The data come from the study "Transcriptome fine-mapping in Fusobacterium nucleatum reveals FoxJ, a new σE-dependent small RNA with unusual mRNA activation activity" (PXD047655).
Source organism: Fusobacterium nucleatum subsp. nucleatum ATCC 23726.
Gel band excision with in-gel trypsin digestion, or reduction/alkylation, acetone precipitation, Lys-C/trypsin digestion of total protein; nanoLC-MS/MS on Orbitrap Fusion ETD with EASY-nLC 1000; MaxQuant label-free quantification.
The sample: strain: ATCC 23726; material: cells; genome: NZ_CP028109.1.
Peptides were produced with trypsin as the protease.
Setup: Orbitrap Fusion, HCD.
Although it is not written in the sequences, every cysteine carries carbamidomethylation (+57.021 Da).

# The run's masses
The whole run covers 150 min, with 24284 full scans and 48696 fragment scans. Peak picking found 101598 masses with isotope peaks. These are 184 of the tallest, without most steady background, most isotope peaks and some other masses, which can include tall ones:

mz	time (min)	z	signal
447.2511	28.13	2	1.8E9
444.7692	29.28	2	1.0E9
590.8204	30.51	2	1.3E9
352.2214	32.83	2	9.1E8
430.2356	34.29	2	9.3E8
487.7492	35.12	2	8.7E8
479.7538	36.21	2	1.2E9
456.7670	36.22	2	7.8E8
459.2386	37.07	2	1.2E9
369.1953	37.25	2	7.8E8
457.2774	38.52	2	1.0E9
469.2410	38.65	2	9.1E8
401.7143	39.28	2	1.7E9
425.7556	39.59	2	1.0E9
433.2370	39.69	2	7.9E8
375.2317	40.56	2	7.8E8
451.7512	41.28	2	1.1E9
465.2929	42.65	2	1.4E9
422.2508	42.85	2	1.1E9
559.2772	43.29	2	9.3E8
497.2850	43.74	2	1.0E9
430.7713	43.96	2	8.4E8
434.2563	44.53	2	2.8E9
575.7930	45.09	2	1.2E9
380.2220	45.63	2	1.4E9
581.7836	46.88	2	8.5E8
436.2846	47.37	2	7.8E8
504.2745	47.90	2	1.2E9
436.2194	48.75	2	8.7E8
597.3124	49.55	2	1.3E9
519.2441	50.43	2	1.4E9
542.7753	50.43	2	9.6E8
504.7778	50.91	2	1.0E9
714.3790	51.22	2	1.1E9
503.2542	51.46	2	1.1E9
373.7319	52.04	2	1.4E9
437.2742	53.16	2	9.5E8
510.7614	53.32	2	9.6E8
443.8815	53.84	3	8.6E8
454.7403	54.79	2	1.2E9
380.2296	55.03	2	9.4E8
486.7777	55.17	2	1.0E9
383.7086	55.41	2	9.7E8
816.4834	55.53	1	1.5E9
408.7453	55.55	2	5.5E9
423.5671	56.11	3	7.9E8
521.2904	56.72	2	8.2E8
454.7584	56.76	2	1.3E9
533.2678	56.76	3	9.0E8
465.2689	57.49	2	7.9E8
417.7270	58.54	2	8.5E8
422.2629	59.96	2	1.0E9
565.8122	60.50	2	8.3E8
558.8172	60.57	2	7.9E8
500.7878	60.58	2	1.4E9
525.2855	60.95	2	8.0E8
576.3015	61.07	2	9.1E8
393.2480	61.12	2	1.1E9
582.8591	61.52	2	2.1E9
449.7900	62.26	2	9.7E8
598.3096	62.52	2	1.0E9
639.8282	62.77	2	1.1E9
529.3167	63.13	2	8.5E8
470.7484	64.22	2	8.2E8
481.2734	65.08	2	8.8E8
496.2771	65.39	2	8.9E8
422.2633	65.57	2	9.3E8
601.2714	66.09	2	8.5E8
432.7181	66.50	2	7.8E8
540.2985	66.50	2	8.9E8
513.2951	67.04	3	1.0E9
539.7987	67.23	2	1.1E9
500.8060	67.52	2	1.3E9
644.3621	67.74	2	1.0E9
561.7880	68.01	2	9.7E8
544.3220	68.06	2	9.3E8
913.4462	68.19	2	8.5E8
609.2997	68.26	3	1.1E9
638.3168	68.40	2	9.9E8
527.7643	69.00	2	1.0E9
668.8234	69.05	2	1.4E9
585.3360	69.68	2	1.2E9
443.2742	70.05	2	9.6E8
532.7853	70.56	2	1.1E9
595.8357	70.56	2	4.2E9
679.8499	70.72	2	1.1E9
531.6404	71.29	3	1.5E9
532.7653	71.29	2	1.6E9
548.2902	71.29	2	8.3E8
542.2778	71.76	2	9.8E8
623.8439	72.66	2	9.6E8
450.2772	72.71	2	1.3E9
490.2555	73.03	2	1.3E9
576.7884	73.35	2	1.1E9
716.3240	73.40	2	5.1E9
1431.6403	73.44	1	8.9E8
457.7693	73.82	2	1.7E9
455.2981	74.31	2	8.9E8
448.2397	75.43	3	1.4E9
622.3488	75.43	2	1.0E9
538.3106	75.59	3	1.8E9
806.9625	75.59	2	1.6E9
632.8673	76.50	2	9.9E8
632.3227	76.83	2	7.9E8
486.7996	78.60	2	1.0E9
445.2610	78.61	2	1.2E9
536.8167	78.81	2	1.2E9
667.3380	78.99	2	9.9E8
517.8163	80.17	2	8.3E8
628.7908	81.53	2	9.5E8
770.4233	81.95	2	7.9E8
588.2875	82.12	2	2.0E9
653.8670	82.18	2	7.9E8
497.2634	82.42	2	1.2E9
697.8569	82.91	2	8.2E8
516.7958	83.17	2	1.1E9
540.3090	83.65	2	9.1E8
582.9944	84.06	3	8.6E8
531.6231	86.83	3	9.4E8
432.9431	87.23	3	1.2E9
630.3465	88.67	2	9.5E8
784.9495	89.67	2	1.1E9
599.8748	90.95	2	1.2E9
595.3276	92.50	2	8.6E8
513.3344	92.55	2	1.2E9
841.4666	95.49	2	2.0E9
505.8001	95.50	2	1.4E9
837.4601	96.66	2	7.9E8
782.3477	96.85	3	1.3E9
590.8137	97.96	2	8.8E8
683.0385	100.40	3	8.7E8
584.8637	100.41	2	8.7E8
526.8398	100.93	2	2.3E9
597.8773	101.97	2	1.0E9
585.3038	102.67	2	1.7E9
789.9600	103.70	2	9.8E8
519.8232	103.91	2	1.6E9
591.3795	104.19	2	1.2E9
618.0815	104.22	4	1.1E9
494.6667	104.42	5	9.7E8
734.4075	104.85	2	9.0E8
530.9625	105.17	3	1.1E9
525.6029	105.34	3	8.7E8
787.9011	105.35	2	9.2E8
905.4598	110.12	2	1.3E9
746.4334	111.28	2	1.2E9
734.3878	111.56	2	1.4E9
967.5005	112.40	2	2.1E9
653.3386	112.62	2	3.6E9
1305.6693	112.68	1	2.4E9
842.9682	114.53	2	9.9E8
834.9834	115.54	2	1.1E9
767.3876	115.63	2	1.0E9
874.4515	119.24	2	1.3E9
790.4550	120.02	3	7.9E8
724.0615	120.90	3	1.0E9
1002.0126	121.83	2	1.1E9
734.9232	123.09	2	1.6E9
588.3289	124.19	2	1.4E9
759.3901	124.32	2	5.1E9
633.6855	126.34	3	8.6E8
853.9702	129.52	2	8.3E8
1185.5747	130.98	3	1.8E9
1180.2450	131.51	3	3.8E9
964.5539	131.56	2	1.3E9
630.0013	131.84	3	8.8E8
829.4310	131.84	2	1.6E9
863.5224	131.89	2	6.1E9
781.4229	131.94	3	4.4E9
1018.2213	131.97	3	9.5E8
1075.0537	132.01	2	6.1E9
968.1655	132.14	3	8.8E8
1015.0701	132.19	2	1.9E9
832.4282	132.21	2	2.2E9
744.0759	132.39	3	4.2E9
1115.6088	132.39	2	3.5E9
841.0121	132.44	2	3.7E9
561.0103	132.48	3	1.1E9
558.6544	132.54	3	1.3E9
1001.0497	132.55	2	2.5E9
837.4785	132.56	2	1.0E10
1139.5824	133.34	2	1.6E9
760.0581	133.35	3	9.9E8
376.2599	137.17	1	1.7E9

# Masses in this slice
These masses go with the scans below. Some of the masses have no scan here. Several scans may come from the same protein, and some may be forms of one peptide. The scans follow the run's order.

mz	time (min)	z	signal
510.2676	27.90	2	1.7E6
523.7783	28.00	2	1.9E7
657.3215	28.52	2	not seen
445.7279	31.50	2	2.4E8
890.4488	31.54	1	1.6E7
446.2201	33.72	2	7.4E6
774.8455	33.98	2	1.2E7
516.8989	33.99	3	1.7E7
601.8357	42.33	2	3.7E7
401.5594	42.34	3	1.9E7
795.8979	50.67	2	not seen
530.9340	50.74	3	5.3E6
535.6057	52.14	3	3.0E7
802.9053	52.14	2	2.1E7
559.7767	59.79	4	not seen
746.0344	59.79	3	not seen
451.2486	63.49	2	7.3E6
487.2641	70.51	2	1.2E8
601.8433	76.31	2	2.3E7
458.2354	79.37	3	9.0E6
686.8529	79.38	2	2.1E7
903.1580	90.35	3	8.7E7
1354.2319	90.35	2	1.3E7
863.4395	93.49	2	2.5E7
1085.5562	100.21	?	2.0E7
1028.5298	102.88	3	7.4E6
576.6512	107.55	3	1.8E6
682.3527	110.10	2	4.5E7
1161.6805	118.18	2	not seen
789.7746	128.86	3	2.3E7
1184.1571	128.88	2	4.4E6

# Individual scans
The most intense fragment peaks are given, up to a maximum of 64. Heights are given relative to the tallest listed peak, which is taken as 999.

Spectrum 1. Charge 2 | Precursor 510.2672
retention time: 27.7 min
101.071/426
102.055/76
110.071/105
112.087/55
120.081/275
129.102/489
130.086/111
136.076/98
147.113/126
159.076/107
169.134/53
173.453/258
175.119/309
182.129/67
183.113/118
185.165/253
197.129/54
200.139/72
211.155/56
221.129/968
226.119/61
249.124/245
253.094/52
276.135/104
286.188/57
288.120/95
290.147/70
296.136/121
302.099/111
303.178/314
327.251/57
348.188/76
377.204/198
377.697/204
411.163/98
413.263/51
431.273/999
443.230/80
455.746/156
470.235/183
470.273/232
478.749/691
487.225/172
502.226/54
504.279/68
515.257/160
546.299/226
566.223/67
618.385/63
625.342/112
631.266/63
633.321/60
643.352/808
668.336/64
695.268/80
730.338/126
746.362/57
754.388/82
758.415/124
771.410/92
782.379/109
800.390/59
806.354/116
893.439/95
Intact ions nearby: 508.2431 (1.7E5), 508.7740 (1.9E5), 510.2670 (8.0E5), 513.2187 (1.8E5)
Identified fragments: 101.071 is immonium Q | 112.087 is immonium R-NH3 | 120.081 is immonium F | 129.102 is y1-H2O+ | 130.086 is y1-NH3+ | 147.113 is y1+ | 221.129 is a2+ | 249.124 is b2+ | 286.188 is y2-NH3+ | 377.697 is y6-NH3++ | 413.263 is y3-H2O+ | 431.273 is y3+ | 546.299 is y4+ | 643.352 is y5+ | 754.388 is y6-NH3+ | 771.410 is y6+
Possible peptides: {"TFQPN[Deamidated]QRK": 0.99}

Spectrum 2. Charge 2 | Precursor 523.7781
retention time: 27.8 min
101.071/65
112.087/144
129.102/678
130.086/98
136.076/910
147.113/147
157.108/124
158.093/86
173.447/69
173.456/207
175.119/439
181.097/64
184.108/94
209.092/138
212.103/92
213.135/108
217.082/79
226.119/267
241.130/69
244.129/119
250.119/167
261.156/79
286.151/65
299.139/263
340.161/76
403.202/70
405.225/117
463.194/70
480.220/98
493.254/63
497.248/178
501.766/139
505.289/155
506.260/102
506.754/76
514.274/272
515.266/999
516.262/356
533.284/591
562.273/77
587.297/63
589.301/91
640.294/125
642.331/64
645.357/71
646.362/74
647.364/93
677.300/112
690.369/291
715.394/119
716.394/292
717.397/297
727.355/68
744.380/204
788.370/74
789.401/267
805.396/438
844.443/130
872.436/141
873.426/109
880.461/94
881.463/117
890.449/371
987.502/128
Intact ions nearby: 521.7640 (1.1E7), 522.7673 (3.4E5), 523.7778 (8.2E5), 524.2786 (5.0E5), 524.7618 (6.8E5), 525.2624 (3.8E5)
Identified fragments: 101.071 is immonium Q | 112.087 is immonium R-NH3 | 157.108 is y1-H2O+ | 158.093 is y1-NH3+ | 175.119 is y1+ | 241.130 is b2-NH3+ | 286.151 is y2-NH3+ | 340.161 is internal-QPN | 405.225 is b3+ | 497.248 is y4-NH3+ | 505.289 is a4+ | 514.274 is y4+ | 515.266 is precursor-NH3++ | 516.262 is b4-NH3+ | 533.284 is b4+ | 642.331 is y5+ | 727.355 is b6-NH3+ | 744.380 is b6+ | 789.401 is y6+ | 844.443 is a7+ | 872.436 is b7+ | 873.426 is y7-NH3+ | 890.449 is y7+
Possible peptides: {"RTFQPNQR": 0.99}

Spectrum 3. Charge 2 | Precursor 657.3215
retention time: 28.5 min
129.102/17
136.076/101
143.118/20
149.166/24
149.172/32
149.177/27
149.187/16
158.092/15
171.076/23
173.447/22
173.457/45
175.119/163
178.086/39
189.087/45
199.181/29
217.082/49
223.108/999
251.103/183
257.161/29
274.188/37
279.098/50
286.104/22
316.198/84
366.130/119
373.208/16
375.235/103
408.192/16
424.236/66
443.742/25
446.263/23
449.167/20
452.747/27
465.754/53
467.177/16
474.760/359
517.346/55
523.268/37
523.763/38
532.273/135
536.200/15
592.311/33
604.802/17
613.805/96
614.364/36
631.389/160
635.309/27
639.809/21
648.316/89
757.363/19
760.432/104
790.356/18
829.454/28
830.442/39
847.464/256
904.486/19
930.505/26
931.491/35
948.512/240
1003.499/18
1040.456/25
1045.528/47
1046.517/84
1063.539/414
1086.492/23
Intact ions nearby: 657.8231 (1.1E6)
Identified fragments: 136.076 is immonium Y | 158.092 is y1-NH3+ | 171.076 is internal-TS-H2O | 175.119 is y1+ | 189.087 is internal-TS | 217.082 is internal-DT | 223.108 is a2+ | 251.103 is b2+ | 257.161 is y2-NH3+ | 274.188 is y2+ | 279.098 is internal-YD | 316.198 is y5++ | 366.130 is b3+ | 375.235 is y3+ | 424.236 is y7++ | 449.167 is b4-H2O+ | 465.754 is y8-H2O++ | 467.177 is b4+ | 474.760 is y8++ | 517.346 is y4+ | 523.268 is y9-H2O++ | 523.763 is y9-NH3++ | 532.273 is y9++ | 536.200 is b5-H2O+ | 604.802 is y10-H2O++ | 613.805 is y10++ | 614.364 is y5-NH3+ | 631.389 is y5+ | 648.316 is precursor-H2O++ | 760.432 is y6+ | 829.454 is y7-H2O+ | 830.442 is y7-NH3+ | 847.464 is y7+ | 930.505 is y8-H2O+ | 931.491 is y8-NH3+ | 948.512 is y8+ | 1040.456 is b9+ | 1045.528 is y9-H2O+ | 1046.517 is y9-NH3+ | 1063.539 is y9+
Possible peptides: {"SYDTSENK[Methyl]TVR": 0.90}

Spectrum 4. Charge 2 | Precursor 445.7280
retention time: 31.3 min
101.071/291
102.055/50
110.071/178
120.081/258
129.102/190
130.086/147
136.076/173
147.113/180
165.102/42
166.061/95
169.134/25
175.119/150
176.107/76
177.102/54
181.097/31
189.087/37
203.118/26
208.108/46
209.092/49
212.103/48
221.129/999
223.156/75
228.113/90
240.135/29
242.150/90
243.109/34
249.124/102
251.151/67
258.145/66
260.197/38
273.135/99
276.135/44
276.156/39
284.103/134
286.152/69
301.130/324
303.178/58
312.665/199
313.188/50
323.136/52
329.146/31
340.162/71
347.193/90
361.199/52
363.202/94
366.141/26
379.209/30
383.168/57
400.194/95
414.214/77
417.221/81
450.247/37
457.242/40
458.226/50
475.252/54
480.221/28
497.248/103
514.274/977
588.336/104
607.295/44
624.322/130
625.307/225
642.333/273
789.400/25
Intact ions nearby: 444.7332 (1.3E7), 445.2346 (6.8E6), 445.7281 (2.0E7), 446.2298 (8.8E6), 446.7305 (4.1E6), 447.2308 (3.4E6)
Compared with scan 2, the neutral mass is about 156.10 Da lighter. The peaks in common include that scan's y1+, y4+, y5+ and y6+. Shifted by that mass: scan 2's b3+ to 249.124 (b2+ here).
Identified fragments: 101.071 is immonium Q | 120.081 is immonium F | 175.119 is y1+ | 212.103 is internal-PN | 221.129 is a2+ | 243.109 is internal-NQ | 249.124 is b2+ | 276.135 is internal-FQ | 286.152 is y2-NH3+ | 303.178 is y2+ | 340.162 is internal-QPN | 400.194 is y3-NH3+ | 417.221 is y3+ | 497.248 is y4-NH3+ | 514.274 is y4+ | 625.307 is y5-NH3+ | 642.333 is y5+ | 789.400 is y6+
Possible peptides: {"TFQPNQR": 0.99}
Likely interfering peptide: YHIQAEK, charge 2, m/z 444.73; its peaks: 147.113 is y1+ | 276.156 is y2+ | 301.130 is b2+ | 347.193 is y3+ | 414.214 is b3+ | 475.252 is y4+ | 588.336 is y5+

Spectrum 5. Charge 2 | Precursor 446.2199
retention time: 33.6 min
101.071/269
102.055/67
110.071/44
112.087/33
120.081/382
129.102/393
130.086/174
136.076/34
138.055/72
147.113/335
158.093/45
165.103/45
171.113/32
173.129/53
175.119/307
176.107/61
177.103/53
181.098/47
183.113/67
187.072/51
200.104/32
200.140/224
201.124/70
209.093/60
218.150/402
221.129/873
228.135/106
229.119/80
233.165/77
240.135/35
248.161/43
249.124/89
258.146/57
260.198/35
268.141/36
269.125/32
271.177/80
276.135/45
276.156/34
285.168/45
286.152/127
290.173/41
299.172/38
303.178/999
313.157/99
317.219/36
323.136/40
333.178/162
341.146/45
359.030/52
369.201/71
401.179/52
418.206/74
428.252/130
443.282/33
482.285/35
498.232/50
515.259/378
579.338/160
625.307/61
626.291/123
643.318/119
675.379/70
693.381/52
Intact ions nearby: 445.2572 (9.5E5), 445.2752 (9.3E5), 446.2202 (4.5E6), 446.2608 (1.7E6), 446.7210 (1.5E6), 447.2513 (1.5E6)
Compared with scan 4, the neutral mass is about 0.98 Da heavier. Shared peaks include scan 4's b2+, y1+ and y2+. Shifted by that mass: that scan's y3+ to 418.206, y4+ to 515.259, y5+ to 643.318.
Identified fragments: 101.071 is immonium Q | 112.087 is immonium R-NH3 | 120.081 is immonium F | 158.093 is y1-NH3+ | 175.119 is y1+ | 221.129 is a2+ | 249.124 is b2+ | 276.135 is internal-FQ | 285.168 is y2-H2O+ | 286.152 is y2-NH3+ | 303.178 is y2+ | 341.146 is internal-QPN[Deamidated] | 401.179 is y3-NH3+ | 418.206 is y3+ | 498.232 is y4-NH3+ | 515.259 is y4+ | 626.291 is y5-NH3+ | 643.318 is y5+
Possible peptides: {"TFQPN[Deamidated]QR": 0.99}

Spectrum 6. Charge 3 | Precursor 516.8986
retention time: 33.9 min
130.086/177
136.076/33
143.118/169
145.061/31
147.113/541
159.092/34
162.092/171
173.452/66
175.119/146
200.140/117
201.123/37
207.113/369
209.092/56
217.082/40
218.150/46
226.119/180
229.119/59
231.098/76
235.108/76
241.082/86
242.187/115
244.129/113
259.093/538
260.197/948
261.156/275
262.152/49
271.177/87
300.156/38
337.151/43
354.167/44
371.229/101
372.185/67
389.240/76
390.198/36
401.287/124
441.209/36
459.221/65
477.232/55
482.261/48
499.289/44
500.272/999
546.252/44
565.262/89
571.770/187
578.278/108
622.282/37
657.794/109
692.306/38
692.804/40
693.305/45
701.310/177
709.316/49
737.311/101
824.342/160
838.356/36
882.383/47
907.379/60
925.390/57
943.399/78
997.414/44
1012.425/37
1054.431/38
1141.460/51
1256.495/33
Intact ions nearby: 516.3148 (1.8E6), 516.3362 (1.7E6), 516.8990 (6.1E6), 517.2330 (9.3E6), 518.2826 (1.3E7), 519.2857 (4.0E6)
Identified fragments: 130.086 is y1-NH3+ | 136.076 is immonium Y | 147.113 is y1+ | 207.113 is a2+ | 235.108 is b2+ | 244.129 is y2-NH3+ | 261.156 is y2+ | 372.185 is y3-H2O+ | 390.198 is y3+ | 459.221 is y4-H2O+ | 477.232 is y4+ | 571.770 is y10++ | 578.278 is y5+ | 657.794 is y12++ | 692.306 is y13-H2O++ | 692.804 is y13-NH3++ | 693.305 is y6+ | 701.310 is y13++ | 838.356 is y7-H2O+ | 925.390 is y8-H2O+ | 943.399 is y8+
Possible peptides: {"FSGDGK[Methyl]SYDTSENK": 0.85}

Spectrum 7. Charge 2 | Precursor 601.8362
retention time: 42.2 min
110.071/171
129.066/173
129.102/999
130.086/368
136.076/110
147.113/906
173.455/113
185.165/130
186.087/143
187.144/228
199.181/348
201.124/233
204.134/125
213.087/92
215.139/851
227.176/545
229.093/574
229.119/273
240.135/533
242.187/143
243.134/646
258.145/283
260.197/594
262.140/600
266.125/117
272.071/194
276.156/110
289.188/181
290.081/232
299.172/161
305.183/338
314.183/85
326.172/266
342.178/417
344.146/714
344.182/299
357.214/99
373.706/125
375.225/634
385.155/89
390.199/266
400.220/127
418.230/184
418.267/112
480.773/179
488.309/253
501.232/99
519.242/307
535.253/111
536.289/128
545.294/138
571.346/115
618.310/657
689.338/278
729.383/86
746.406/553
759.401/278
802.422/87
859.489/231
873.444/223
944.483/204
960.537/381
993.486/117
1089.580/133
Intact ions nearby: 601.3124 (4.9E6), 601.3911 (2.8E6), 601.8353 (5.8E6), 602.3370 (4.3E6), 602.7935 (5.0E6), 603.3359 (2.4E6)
Identified fragments: 129.102 is y1-H2O+ | 130.086 is y1-NH3+ | 147.113 is y1+ | 215.139 is a2+ | 243.134 is b2+ | 258.145 is y2-H2O+ | 276.156 is y2+ | 326.172 is b3-H2O+ | 344.182 is b3+ | 357.214 is internal-KVE | 373.706 is y6++ | 390.199 is y3+ | 480.773 is y8++ | 501.232 is y4-H2O+ | 519.242 is y4+ | 536.289 is y9-H2O++ | 545.294 is y9++ | 618.310 is y5+ | 729.383 is y6-NH3+ | 746.406 is y6+ | 859.489 is y7+ | 960.537 is y8+ | 1089.580 is y9+
Possible peptides: {"IETLKVENEK": 0.99}

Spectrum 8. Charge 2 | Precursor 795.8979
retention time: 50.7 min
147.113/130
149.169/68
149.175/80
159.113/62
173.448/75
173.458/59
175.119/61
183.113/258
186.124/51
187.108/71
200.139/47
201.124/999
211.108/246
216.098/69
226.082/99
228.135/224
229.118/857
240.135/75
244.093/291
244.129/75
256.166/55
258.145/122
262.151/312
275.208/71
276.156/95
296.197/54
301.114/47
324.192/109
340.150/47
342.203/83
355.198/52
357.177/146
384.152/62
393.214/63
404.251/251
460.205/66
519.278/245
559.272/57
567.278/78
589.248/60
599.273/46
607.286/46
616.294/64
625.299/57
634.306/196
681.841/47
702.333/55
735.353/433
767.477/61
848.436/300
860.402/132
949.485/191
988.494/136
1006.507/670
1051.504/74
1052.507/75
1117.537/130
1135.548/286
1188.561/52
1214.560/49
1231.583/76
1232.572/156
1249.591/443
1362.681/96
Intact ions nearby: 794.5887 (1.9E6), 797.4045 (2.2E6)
Identified fragments: 147.113 is y1+ | 200.139 is internal-IN-CO | 201.124 is a2+ | 211.108 is b2-H2O+ | 216.098 is internal-NE-CO | 226.082 is internal-NE-H2O | 228.135 is internal-IN | 229.118 is b2+ | 244.093 is internal-NE | 244.129 is internal-DK | 258.145 is y2-H2O+ | 276.156 is y2+ | 301.114 is internal-NEG | 324.192 is b3-H2O+ | 342.203 is b3+ | 357.177 is internal-INE | 404.251 is y3+ | 460.205 is internal-TDDK | 519.278 is y4+ | 559.272 is y10-H2O++ | 567.278 is b5-H2O+ | 616.294 is y5-H2O+ | 625.299 is y11++ | 634.306 is y5+ | 681.841 is y12++ | 735.353 is y6+ | 848.436 is y7+ | 949.485 is y8+ | 988.494 is y9-H2O+ | 1006.507 is y9+ | 1117.537 is y10-H2O+ | 1135.548 is y10+ | 1231.583 is y11-H2O+ | 1232.572 is y11-NH3+ | 1249.591 is y11+ | 1362.681 is y12+
Possible peptides: {"EVINEGTLTDDKEK": 0.99}

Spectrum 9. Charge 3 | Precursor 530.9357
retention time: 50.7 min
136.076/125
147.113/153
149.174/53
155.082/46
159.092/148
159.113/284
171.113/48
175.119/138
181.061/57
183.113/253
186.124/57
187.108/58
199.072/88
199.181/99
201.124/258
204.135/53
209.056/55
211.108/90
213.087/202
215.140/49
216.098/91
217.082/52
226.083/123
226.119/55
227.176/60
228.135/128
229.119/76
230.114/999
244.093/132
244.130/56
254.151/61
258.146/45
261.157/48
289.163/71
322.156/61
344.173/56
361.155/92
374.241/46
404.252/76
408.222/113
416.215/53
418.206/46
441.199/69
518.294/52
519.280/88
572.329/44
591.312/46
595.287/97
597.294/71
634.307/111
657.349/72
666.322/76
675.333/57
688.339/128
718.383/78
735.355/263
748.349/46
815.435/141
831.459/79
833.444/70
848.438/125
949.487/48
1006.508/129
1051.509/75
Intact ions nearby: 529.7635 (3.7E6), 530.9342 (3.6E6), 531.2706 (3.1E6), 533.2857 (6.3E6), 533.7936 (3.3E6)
The same neutral mass as scan 8, in a different charge state and at about the same time. Shared peaks include that scan's y1+, y3+, y4+, y5+, y6+, y7+, y8+ and y9+.
Identified fragments: 147.113 is y1+ | 201.124 is a2+ | 211.108 is b2-H2O+ | 229.119 is b2+ | 258.146 is y2-H2O+ | 404.252 is y3+ | 519.280 is y4+ | 634.307 is y5+ | 735.355 is y6+ | 848.438 is y7+ | 949.487 is y8+ | 1006.508 is y9+
Possible peptides: {"EVINEGTLTDDKEK": 0.99}

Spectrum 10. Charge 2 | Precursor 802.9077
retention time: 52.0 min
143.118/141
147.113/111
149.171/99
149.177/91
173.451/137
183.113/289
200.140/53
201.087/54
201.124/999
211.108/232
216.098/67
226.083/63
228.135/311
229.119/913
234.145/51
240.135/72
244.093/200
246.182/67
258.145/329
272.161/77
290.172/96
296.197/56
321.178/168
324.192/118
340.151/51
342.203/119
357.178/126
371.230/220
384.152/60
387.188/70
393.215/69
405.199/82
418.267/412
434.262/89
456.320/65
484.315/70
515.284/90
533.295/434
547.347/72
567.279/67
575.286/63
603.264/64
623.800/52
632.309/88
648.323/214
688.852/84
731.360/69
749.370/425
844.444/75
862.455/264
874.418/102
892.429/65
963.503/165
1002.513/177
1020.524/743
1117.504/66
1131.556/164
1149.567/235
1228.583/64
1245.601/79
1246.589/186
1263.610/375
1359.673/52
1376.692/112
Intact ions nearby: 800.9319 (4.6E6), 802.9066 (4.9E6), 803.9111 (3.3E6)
Identified fragments: 143.118 is y1-H2O+ | 200.140 is internal-IN-CO | 201.124 is a2+ | 211.108 is b2-H2O+ | 216.098 is internal-NE-CO | 226.083 is internal-NE-H2O | 228.135 is internal-IN | 229.119 is b2+ | 240.135 is internal-KE-H2O | 244.093 is internal-NE | 258.145 is internal-KE | 272.161 is y2-H2O+ | 290.172 is y2+ | 324.192 is b3-H2O+ | 342.203 is b3+ | 357.178 is internal-INE | 418.267 is y3+ | 515.284 is y4-H2O+ | 533.295 is y4+ | 567.279 is b5-H2O+ | 575.286 is y10++ | 623.800 is y11-NH3++ | 632.309 is y11++ | 648.323 is y5+ | 688.852 is y12++ | 731.360 is y6-H2O+ | 749.370 is y6+ | 844.444 is y7-H2O+ | 862.455 is y7+ | 963.503 is y8+ | 1002.513 is y9-H2O+ | 1020.524 is y9+ | 1131.556 is y10-H2O+ | 1149.567 is y10+ | 1245.601 is y11-H2O+ | 1246.589 is y11-NH3+ | 1263.610 is y11+ | 1359.673 is y12-NH3+ | 1376.692 is y12+
Possible peptides: {"EVINEGTLTDDKEK[Methyl]": 0.45, "EVINEGTLTDDKE[Methyl]K": 0.25, "EVINEGTLTDDK[Methyl]EK": 0.20}
Same sequence; the site is what is uncertain.

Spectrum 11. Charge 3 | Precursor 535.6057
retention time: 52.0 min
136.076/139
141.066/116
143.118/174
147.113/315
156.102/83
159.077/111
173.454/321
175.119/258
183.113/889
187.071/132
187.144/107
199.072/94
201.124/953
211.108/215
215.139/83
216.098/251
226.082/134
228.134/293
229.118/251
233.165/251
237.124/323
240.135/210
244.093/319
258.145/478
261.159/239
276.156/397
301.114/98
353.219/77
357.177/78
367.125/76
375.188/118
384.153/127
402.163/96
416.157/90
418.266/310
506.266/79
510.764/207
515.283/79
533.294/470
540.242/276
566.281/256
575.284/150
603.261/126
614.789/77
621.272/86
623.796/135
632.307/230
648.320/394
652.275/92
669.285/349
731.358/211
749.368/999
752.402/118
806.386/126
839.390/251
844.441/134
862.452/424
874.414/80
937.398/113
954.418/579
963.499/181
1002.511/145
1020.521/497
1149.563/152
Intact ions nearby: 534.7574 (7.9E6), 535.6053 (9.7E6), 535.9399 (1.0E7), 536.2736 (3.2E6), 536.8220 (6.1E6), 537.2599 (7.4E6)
Compared with scan 9, the neutral mass is about 14.01 Da heavier. The peaks in common include that scan's b2+ and y1+. Moved by the same mass: that scan's y3+ to 418.266, y4+ to 533.294, y5+ to 648.320, y6+ to 749.368, y7+ to 862.452.
Identified fragments: 141.066 is internal-GT-H2O | 147.113 is y1+ | 159.077 is internal-GT | 187.071 is internal-EG | 187.144 is internal-TL-CO | 201.124 is a2+ | 211.108 is b2-H2O+ | 215.139 is internal-TL | 216.098 is internal-NE-CO | 226.082 is internal-NE-H2O | 228.134 is internal-IN | 229.118 is b2+ | 244.093 is internal-NE | 258.145 is y2-H2O+ | 276.156 is y2+ | 301.114 is internal-NEG | 357.177 is internal-INE | 375.188 is y6++ | 402.163 is internal-NEGT | 418.266 is y3+ | 510.764 is y9++ | 515.283 is y4-H2O+ | 533.294 is y4+ | 566.281 is y10-H2O++ | 575.284 is y10++ | 623.796 is y11-NH3++ | 632.307 is y11++ | 648.320 is y5+ | 731.358 is y6-H2O+ | 749.368 is y6+ | 844.441 is y7-H2O+ | 862.452 is y7+ | 963.499 is y8+ | 1002.511 is y9-H2O+ | 1020.521 is y9+ | 1149.563 is y10+
Possible peptides: {"EVINEGTLTDDK[Methyl]EK": 0.90}

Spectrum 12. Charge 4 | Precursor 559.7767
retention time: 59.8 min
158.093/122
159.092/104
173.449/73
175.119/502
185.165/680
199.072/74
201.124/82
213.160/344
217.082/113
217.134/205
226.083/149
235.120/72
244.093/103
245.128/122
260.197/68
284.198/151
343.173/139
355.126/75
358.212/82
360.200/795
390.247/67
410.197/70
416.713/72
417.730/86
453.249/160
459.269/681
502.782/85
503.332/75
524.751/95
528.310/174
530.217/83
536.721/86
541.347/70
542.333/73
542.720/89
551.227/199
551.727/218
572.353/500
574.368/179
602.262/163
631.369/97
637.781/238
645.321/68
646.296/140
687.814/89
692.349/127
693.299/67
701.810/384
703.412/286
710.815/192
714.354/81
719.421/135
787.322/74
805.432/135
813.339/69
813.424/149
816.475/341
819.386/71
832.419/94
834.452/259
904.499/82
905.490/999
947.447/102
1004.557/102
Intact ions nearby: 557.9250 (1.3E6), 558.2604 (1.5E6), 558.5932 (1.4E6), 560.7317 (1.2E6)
Identified fragments: 158.093 is y1-NH3+ | 175.119 is y1+ | 185.165 is internal-LV-CO | 213.160 is internal-LV | 217.134 is internal-PF-CO | 226.083 is b2-H2O+ | 235.120 is internal-PH | 244.093 is b2+ | 245.128 is internal-PF | 343.173 is y4-NH3+ | 355.126 is b3-H2O+ | 358.212 is internal-PFL | 360.200 is y4+ | 459.269 is y5+ | 572.353 is y6+ | 602.262 is b11-NH3++ | 637.781 is b12-NH3++ | 646.296 is b12++ | 701.810 is b13-H2O++ | 710.815 is b13++ | 719.421 is y7+ | 816.475 is y8+
Possible peptides: {"ENETNAGRPHNAQ[Deamidated]PFLVGGAR": 0.15, "ENETN[Deamidated]AGRPHNAQPFLVGGAR": 0.10, "ENETNAGRPHN[Deamidated]AQPFLVGGAR": 0.10}
Same sequence; the site is what is uncertain.

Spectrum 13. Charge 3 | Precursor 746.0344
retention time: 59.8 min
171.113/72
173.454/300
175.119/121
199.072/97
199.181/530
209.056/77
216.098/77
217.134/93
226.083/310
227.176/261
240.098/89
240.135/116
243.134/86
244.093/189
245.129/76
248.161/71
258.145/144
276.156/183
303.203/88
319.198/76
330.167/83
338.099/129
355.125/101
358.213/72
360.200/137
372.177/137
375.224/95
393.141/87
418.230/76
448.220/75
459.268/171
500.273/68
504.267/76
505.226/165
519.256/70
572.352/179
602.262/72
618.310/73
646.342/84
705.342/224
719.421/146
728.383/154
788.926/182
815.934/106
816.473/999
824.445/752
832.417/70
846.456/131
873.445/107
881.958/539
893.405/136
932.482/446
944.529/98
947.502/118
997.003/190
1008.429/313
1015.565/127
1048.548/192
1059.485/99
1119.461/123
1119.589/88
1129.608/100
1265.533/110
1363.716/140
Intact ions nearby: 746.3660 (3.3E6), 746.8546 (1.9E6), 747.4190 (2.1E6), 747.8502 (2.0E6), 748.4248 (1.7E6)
Identified fragments: 175.119 is y1+ | 216.098 is a2+ | 217.134 is internal-PF-CO | 226.083 is b2-H2O+ | 244.093 is b2+ | 245.129 is internal-PF | 355.125 is b3-H2O+ | 358.213 is internal-PFL | 360.200 is y4+ | 459.268 is y5+ | 572.352 is y6+ | 602.262 is b11-H2O++ | 719.421 is y7+ | 788.926 is y15++ | 815.934 is y16-NH3++ | 816.473 is y8+ | 824.445 is y16++ | 873.445 is y17-NH3++ | 881.958 is y17++ | 932.482 is y18++ | 944.529 is y9+ | 997.003 is y19++ | 1015.565 is y10+ | 1129.608 is y11+ | 1363.716 is y13+
Possible peptides: {"ENETN[Deamidated]AGRPHNAQPFLVGGAR": 0.99}

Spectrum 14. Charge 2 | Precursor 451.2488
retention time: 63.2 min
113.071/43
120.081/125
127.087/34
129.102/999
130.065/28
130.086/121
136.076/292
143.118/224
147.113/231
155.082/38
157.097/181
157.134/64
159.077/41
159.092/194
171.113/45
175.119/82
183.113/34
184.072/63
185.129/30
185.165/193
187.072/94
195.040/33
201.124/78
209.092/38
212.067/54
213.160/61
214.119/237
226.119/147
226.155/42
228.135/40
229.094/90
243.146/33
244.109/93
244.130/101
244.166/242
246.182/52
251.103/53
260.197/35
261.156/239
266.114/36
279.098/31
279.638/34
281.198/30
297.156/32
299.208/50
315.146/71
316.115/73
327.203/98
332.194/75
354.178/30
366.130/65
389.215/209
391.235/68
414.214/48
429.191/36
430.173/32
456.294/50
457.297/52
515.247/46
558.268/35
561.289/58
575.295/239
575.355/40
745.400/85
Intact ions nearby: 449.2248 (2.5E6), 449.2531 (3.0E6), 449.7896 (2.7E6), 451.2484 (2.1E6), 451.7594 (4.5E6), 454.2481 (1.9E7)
Identified fragments: 129.102 is a2+ | 130.086 is y1-NH3+ | 143.118 is internal-GI-CO | 147.113 is y1+ | 157.097 is b2+ | 159.092 is immonium W | 171.113 is internal-GI | 214.119 is b3+ | 243.146 is y2-H2O+ | 244.109 is internal-WG | 244.130 is y2-NH3+ | 261.156 is y2+ | 279.638 is y5-NH3++ | 299.208 is a4+ | 315.146 is internal-WGA | 327.203 is b4+ | 332.194 is y3+ | 389.215 is y4+ | 414.214 is internal-GIWG | 429.191 is internal-WGAN | 558.268 is y5-NH3+ | 575.295 is y5+ | 745.400 is y7+
Possible peptides: {"GVGIWGANK": 0.99}

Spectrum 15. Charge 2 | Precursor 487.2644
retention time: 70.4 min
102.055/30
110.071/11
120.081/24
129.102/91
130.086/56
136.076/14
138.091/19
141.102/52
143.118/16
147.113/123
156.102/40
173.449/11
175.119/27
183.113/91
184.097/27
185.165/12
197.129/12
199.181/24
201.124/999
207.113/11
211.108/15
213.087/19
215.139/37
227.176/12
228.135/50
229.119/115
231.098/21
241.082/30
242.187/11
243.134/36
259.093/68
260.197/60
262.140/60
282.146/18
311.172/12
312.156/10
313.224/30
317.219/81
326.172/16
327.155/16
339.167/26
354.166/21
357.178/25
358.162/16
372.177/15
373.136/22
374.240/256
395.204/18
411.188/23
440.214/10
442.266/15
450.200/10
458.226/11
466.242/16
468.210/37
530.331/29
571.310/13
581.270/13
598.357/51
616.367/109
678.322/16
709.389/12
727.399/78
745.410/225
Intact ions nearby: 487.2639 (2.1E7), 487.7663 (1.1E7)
Identified fragments: 102.055 is immonium E | 129.102 is y1-H2O+ | 130.086 is y1-NH3+ | 147.113 is y1+ | 201.124 is a2+ | 211.108 is b2-H2O+ | 215.139 is internal-LE-CO | 228.135 is internal-IGG | 229.119 is b2+ | 231.098 is internal-EE-CO | 241.082 is internal-EE-H2O | 242.187 is y2-H2O+ | 243.134 is internal-LE | 259.093 is internal-EE | 260.197 is y2+ | 317.219 is y3+ | 354.166 is internal-LEE-H2O | 357.178 is internal-EIGG | 358.162 is b3+ | 372.177 is internal-LEE | 374.240 is y4+ | 598.357 is y6-H2O+ | 616.367 is y6+ | 727.399 is y7-H2O+ | 745.410 is y7+
Possible peptides: {"DLEEIGGLK": 0.90}

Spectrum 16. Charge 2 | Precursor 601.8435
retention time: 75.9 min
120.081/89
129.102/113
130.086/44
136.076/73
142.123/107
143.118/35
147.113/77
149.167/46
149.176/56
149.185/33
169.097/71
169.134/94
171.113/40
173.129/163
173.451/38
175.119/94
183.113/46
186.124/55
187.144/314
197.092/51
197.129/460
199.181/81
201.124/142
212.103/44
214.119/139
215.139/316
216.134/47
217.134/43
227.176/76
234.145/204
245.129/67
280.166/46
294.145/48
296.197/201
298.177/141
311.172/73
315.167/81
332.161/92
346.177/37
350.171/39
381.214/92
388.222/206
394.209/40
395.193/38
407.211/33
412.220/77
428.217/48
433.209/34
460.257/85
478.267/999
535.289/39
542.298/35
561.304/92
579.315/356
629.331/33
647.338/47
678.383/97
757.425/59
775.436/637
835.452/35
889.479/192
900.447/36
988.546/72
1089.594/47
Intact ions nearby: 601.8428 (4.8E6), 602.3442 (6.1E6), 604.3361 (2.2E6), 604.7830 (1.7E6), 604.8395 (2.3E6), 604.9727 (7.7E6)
Identified fragments: 120.081 is immonium F | 129.102 is y1-H2O+ | 130.086 is y1-NH3+ | 147.113 is y1+ | 173.129 is internal-TV-CO | 183.113 is internal-TV-H2O | 186.124 is internal-VN-CO | 187.144 is a2+ | 197.129 is b2-H2O+ | 201.124 is internal-TV | 212.103 is internal-NP | 214.119 is internal-VN | 215.139 is b2+ | 216.134 is y2-H2O+ | 217.134 is internal-PF-CO | 234.145 is y2+ | 245.129 is internal-PF | 280.166 is internal-PVT-H2O | 296.197 is b3-H2O+ | 298.177 is internal-PVT | 311.172 is internal-VNP | 315.167 is internal-TVN | 332.161 is internal-PFS | 346.177 is internal-TPF | 381.214 is y3+ | 388.222 is y7++ | 412.220 is internal-TVNP | 433.209 is internal-TPFS | 460.257 is y4-H2O+ | 478.267 is y4+ | 542.298 is internal-PVTPF | 561.304 is y5-H2O+ | 579.315 is y5+ | 629.331 is internal-PVTPFS | 678.383 is y6+ | 757.425 is y7-H2O+ | 775.436 is y7+ | 889.479 is y8+ | 988.546 is y9+ | 1089.594 is y10+
Possible peptides: {"ITVNPVTPFSK": 0.99}

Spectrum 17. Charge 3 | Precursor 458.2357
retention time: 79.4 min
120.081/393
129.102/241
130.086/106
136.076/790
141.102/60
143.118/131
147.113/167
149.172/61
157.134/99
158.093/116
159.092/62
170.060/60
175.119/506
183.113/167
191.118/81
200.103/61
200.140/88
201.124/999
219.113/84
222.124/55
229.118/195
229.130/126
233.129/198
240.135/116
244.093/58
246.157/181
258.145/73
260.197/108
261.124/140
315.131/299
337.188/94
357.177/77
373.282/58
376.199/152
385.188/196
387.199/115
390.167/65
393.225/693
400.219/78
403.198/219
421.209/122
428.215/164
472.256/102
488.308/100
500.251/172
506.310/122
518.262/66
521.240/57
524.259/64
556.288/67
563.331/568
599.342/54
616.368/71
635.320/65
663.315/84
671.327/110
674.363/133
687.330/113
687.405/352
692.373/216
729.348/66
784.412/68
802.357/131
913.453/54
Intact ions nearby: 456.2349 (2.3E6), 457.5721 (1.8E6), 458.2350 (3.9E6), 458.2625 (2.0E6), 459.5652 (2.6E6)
Identified fragments: 120.081 is immonium F | 136.076 is immonium Y | 158.093 is y1-NH3+ | 175.119 is y1+ | 191.118 is internal-FA-CO | 219.113 is internal-FA | 229.130 is y2-NH3+ | 233.129 is internal-YP-CO | 240.135 is b2-H2O+ | 246.157 is y2+ | 258.145 is b2+ | 261.124 is internal-YP | 376.199 is y3-NH3+ | 390.167 is internal-PYE | 393.225 is y3+ | 403.198 is b3-H2O+ | 421.209 is b3+ | 500.251 is b4-H2O+ | 506.310 is y4+ | 518.262 is b4+ | 563.331 is y5+ | 663.315 is b5-H2O+ | 674.363 is y6-H2O+ | 692.373 is y6+
Possible peptides: {"EKYPYEGIFAR": 0.99}

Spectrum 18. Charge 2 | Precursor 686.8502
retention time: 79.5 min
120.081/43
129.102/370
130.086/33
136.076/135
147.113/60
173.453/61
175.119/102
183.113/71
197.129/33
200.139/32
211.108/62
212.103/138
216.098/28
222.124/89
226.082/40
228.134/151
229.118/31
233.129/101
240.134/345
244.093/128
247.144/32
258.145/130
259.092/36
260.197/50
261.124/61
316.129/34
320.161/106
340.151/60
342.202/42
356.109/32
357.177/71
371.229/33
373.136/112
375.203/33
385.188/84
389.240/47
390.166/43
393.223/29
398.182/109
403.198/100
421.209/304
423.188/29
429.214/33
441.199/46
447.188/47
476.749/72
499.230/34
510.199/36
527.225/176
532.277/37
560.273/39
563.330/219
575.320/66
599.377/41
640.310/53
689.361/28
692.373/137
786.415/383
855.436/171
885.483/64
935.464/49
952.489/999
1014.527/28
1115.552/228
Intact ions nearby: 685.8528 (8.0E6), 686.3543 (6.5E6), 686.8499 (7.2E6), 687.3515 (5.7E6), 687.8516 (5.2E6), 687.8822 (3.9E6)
Same neutral mass as scan 17, at another charge and at about the same time. Recurring here: scan 17's b2+, b3+, y1+, y3+, y5+ and y6+.
Identified fragments: 120.081 is immonium F | 136.076 is immonium Y | 175.119 is y1+ | 233.129 is internal-YP-CO | 240.134 is b2-H2O+ | 258.145 is b2+ | 261.124 is internal-YP | 390.166 is internal-PYE | 393.223 is y3+ | 403.198 is b3-H2O+ | 421.209 is b3+ | 447.188 is internal-PYEG | 476.749 is y8++ | 560.273 is internal-PYEGI | 563.330 is y5+ | 692.373 is y6+ | 855.436 is y7+ | 935.464 is y8-NH3+ | 952.489 is y8+ | 1115.552 is y9+
Possible peptides: {"EKYPYEGIFAR": 0.99}
Likely interfering peptide: INEEVPNWELK, charge 2, m/z 685.85; its peaks: 147.113 is y1+ | 228.134 is b2+ | 260.197 is y2+ | 357.177 is b3+ | 389.240 is y3+ | 575.320 is y4+ | 689.361 is y5+ | 786.415 is y6+ | 885.483 is y7+ | 1014.527 is y8+

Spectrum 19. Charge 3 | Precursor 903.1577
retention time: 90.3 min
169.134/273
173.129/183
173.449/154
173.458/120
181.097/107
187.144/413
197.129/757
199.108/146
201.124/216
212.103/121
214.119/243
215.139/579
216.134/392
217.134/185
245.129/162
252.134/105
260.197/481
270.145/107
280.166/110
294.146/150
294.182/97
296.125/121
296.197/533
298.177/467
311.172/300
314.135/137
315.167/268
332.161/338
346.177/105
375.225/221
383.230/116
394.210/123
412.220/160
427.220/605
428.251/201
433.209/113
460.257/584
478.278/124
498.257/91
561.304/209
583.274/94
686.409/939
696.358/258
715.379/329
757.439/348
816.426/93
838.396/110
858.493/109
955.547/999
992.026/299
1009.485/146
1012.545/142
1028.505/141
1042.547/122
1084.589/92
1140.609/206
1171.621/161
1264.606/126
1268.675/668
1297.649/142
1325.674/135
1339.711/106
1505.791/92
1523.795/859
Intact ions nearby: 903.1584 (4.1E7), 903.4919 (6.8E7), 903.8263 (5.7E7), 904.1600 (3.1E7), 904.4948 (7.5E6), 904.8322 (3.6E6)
Identified fragments: 173.129 is internal-TV-CO | 181.097 is internal-TP-H2O | 187.144 is a2+ | 197.129 is b2-H2O+ | 199.108 is internal-TP | 201.124 is internal-TV | 212.103 is internal-NP | 214.119 is internal-VN | 215.139 is b2+ | 216.134 is internal-SK | 217.134 is internal-PF-CO | 245.129 is internal-PF | 252.134 is internal-PTA-H2O | 260.197 is y2+ | 270.145 is internal-PTA | 280.166 is internal-PVT-H2O | 296.125 is internal-PSE-H2O | 296.197 is b3-H2O+ | 298.177 is internal-PVT | 311.172 is internal-VNP | 314.135 is internal-PSE | 315.167 is internal-TVN | 332.161 is internal-PFS | 346.177 is internal-TPF | 375.225 is y3+ | 383.230 is internal-APTI | 412.220 is internal-TVNP | 427.220 is internal-PTID | 428.251 is b4+ | 433.209 is internal-TPFS | 460.257 is internal-PFSK | 478.278 is y9++ | 583.274 is internal-PSEPTA | 686.409 is y6+ | 757.439 is y7+ | 858.493 is y8+ | 955.547 is y9+ | 992.026 is y19++ | 1042.547 is y20++ | 1084.589 is y10+ | 1140.609 is y22++ | 1171.621 is y11+ | 1268.675 is y12+ | 1339.711 is y13+ | 1505.791 is y15-H2O+ | 1523.795 is y15+
Possible peptides: {"ITVNPVTPFSKPSAPSEPTAPTIDIK": 0.99}

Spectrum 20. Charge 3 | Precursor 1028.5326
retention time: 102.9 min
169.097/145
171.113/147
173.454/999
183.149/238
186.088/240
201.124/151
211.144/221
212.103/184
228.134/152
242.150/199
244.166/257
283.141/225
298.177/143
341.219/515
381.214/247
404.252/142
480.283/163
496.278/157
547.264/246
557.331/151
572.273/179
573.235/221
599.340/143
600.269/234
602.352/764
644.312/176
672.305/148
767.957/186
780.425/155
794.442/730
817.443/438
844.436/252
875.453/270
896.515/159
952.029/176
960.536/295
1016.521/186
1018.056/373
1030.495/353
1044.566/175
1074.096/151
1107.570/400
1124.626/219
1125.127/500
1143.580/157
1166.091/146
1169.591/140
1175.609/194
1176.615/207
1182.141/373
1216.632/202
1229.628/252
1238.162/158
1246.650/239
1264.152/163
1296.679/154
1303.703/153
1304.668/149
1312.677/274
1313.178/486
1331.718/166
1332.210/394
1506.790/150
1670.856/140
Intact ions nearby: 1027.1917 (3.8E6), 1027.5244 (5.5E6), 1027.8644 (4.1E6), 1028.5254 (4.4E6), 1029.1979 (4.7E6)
Identified fragments: 767.957 is y14++ | 896.515 is y16++ | 952.029 is y17-NH3++ | 960.536 is y17++ | 1018.056 is y18++ | 1125.127 is y20++ | 1182.141 is y21++ | 1238.162 is y22-NH3++ | 1246.650 is y22++ | 1331.718 is y24++ | 1332.210 is y24++ isotope
Possible peptides: {"GSNYGLENTLN[Deamidated]QQEPIVQIELGASVRPR": 0.65, "GSNYGLEN[Deamidated]TLNQQEPIVQIELGASVRPR": 0.25}
Same sequence; the site is what is uncertain.

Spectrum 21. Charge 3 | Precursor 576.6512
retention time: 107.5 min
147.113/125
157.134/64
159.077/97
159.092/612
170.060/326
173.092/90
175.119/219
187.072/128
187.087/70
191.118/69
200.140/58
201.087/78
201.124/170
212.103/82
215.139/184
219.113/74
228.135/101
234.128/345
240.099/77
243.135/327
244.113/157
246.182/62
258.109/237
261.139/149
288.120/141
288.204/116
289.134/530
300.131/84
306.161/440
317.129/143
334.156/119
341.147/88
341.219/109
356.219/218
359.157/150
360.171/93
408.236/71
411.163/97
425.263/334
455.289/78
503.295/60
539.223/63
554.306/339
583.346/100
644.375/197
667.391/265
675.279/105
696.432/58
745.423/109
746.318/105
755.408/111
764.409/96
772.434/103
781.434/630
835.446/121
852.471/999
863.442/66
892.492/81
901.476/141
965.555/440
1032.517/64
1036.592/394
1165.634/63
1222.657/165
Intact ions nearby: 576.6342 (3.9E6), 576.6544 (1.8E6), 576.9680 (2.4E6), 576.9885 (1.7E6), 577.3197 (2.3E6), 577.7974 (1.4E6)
Identified fragments: 147.113 is y1+ | 215.139 is a2+ | 243.135 is b2+ | 246.182 is y2+ | 356.219 is b3+ | 455.289 is b4+ | 583.346 is b5+ | 644.375 is y6+ | 696.432 is b6+ | 755.408 is y7-NH3+ | 772.434 is y7+ | 901.476 is y8+ | 1032.517 is y9+
Possible peptides: {"LELVQLMEQGNQVVK": 0.99}
Likely interfering peptide: WFATGEALANLEHLR, charge 3, m/z 576.63; its peaks: 175.119 is y1+ | 288.204 is y2+ | 334.156 is b2+ | 425.263 is y3+ | 554.306 is y4+ | 667.391 is y5+ | 781.434 is y6+ | 852.471 is y7+ | 965.555 is y8+ | 1036.592 is y9+ | 1165.634 is y10+ | 1222.657 is y11+

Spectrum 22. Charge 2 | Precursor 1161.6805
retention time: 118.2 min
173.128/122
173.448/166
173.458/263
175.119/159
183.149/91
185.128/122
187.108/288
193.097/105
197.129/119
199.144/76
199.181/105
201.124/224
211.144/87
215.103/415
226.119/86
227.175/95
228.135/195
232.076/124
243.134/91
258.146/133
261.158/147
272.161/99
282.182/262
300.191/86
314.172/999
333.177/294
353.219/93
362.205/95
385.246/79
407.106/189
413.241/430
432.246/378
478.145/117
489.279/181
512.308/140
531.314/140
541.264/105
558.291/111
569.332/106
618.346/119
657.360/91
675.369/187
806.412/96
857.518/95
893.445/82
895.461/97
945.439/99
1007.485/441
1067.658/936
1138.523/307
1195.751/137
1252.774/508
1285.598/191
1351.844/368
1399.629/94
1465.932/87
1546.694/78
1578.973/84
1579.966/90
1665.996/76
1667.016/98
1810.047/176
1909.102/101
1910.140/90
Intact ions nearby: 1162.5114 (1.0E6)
Identified fragments: nothing assigned
Possible peptides: unidentified
Part of the spectrum fits: DVVVVGSSNIVGKPIAALILNSR, charge 2, m/z 1161.18; its peaks: 175.119 is y1+ | 215.103 is b2+ | 314.172 is b3+ | 413.241 is b4+ | 489.279 is y4+ | 512.308 is b5+ | 569.332 is b6+ | 857.518 is y8+ | 1067.658 is y10+ | 1195.751 is y11+ | 1252.774 is y12+ | 1351.844 is y13+ | 1578.973 is y15+ | 1665.996 is y16+ | 1810.047 is y18+

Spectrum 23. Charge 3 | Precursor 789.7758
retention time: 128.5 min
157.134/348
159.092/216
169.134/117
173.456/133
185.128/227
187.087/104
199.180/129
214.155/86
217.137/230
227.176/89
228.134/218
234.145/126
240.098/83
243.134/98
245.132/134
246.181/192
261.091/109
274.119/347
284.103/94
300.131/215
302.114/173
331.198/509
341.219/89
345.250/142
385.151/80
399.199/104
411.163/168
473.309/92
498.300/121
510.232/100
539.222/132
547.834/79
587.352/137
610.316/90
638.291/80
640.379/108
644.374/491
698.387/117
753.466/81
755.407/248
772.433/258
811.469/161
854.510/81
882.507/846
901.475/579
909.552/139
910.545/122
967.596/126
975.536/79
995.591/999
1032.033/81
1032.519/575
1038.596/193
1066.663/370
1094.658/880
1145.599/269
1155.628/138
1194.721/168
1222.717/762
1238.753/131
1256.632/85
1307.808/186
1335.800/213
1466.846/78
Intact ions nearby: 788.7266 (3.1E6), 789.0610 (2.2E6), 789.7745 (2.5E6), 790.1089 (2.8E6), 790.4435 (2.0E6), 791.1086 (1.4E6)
Relative to scan 21, this peptide measures about 639.37 Da heavier. Shared peaks include scan 21's y2+, y6+, y7+, y8+ and y9+. Moved by the same mass: scan 21's b2+ to 882.507 (b8+ here), b3+ to 995.591 (b9+ here), b4+ to 1094.658 (b10+ here), b5+ to 1222.717 (b11+ here), b6+ to 1335.800 (b12+ here).
Identified fragments: 157.134 is a2+ | 185.128 is b2+ | 217.137 is internal-LM-CO | 228.134 is internal-VQ | 243.134 is internal-LE | 245.132 is internal-LM | 246.181 is y2+ | 261.091 is internal-ME | 300.131 is internal-QGN | 341.219 is internal-LVQ | 345.250 is y3+ | 399.199 is internal-GNQV | 473.309 is y4+ | 498.300 is b9++ | 547.834 is b10++ | 587.352 is y5+ | 640.379 is b6+ | 644.374 is y6+ | 753.466 is b7+ | 755.407 is y7-NH3+ | 772.433 is y7+ | 854.510 is a8+ | 882.507 is b8+ | 901.475 is y8+ | 967.596 is a9+ | 995.591 is b9+ | 1032.519 is y9+ | 1066.663 is a10+ | 1094.658 is b10+ | 1145.599 is y10+ | 1194.721 is a11+ | 1222.717 is b11+ | 1256.632 is y11-NH3+ | 1307.808 is a12+ | 1335.800 is b12+ | 1466.846 is b13+
Possible peptides: {"ALEGLRLELVQLMEQGNQVVK": 0.99}

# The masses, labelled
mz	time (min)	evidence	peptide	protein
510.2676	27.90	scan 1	TFQPN[Deamidated]QRK	rpmH
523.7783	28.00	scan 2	RTFQPNQR	rpmH
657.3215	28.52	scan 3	SYDTSENK[Methyl]TVR	Autotransporter beta-domain protein (D5RDJ8)
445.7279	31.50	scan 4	TFQPNQR	rpmH
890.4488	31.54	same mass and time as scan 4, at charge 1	TFQPNQR	rpmH
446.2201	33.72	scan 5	TFQPN[Deamidated]QR	rpmH
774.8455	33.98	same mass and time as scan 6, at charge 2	FSGDGK[Methyl]SYDTSENK	Autotransporter beta-domain protein (D5RDJ8)
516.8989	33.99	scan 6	FSGDGK[Methyl]SYDTSENK	Autotransporter beta-domain protein (D5RDJ8)
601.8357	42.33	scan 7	IETLKVENEK	Autotransporter beta-domain protein (D5RDJ8)
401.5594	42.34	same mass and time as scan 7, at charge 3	IETLKVENEK	Autotransporter beta-domain protein (D5RDJ8)
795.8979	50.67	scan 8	EVINEGTLTDDKEK	Autotransporter beta-domain protein (D5RDJ8)
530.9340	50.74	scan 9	EVINEGTLTDDKEK	Autotransporter beta-domain protein (D5RDJ8)
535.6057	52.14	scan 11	EVINEGTLTDDK[Methyl]EK	Autotransporter beta-domain protein (D5RDJ8)
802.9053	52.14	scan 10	EVINEGTLTDDKEK[Methyl] (site uncertain)	Autotransporter beta-domain protein (D5RDJ8)
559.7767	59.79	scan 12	ENETNAGRPHNAQ[Deamidated]PFLVGGAR (only a guess)	Autotransporter beta-domain protein (D5RDJ8), if the peptide is right
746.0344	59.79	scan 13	ENETN[Deamidated]AGRPHNAQPFLVGGAR	Autotransporter beta-domain protein (D5RDJ8)
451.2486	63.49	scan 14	GVGIWGANK	a variant or close relative of Autotransporter beta-domain protein (D5RDJ8)
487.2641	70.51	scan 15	DLEEIGGLK	Autotransporter beta-domain protein (D5RDJ8)
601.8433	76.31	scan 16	ITVNPVTPFSK	Autotransporter beta-domain protein (D5RDJ8)
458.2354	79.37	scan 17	EKYPYEGIFAR	Autotransporter beta-domain protein (D5RDJ8)
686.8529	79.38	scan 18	EKYPYEGIFAR	Autotransporter beta-domain protein (D5RDJ8)
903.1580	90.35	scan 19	ITVNPVTPFSKPSAPSEPTAPTIDIK	Autotransporter beta-domain protein (D5RDJ8)
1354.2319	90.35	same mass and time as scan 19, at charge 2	ITVNPVTPFSKPSAPSEPTAPTIDIK	Autotransporter beta-domain protein (D5RDJ8)
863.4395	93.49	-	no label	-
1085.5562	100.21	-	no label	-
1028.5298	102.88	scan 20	GSNYGLENTLN[Deamidated]QQEPIVQIELGASVRPR (site uncertain)	Autotransporter beta-domain protein (D5RDJ8)
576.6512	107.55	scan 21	LELVQLMEQGNQVVK	Autotransporter beta-domain protein (D5RDJ8)
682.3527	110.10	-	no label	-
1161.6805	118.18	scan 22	no label	-
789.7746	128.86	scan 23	ALEGLRLELVQLMEQGNQVVK	Autotransporter beta-domain protein (D5RDJ8)
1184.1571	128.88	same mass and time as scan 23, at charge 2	ALEGLRLELVQLMEQGNQVVK	Autotransporter beta-domain protein (D5RDJ8)

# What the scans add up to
- Scans 1, 2, 4 and 5: 3 peptides of Large ribosomal subunit protein bL34 (rpmH, P68997). These scans cover residues 3-11 of its 44 residues.
- Scans 3, 6, 7, 8, 9, 10, 11, 13, 14, 15, 16, 17, 18, 19, 20, 21 and 23: 13 peptides of Autotransporter beta-domain protein (HMPREF0397_1283, D5RDJ8) or of its close relatives. Scan 12 may belong here too.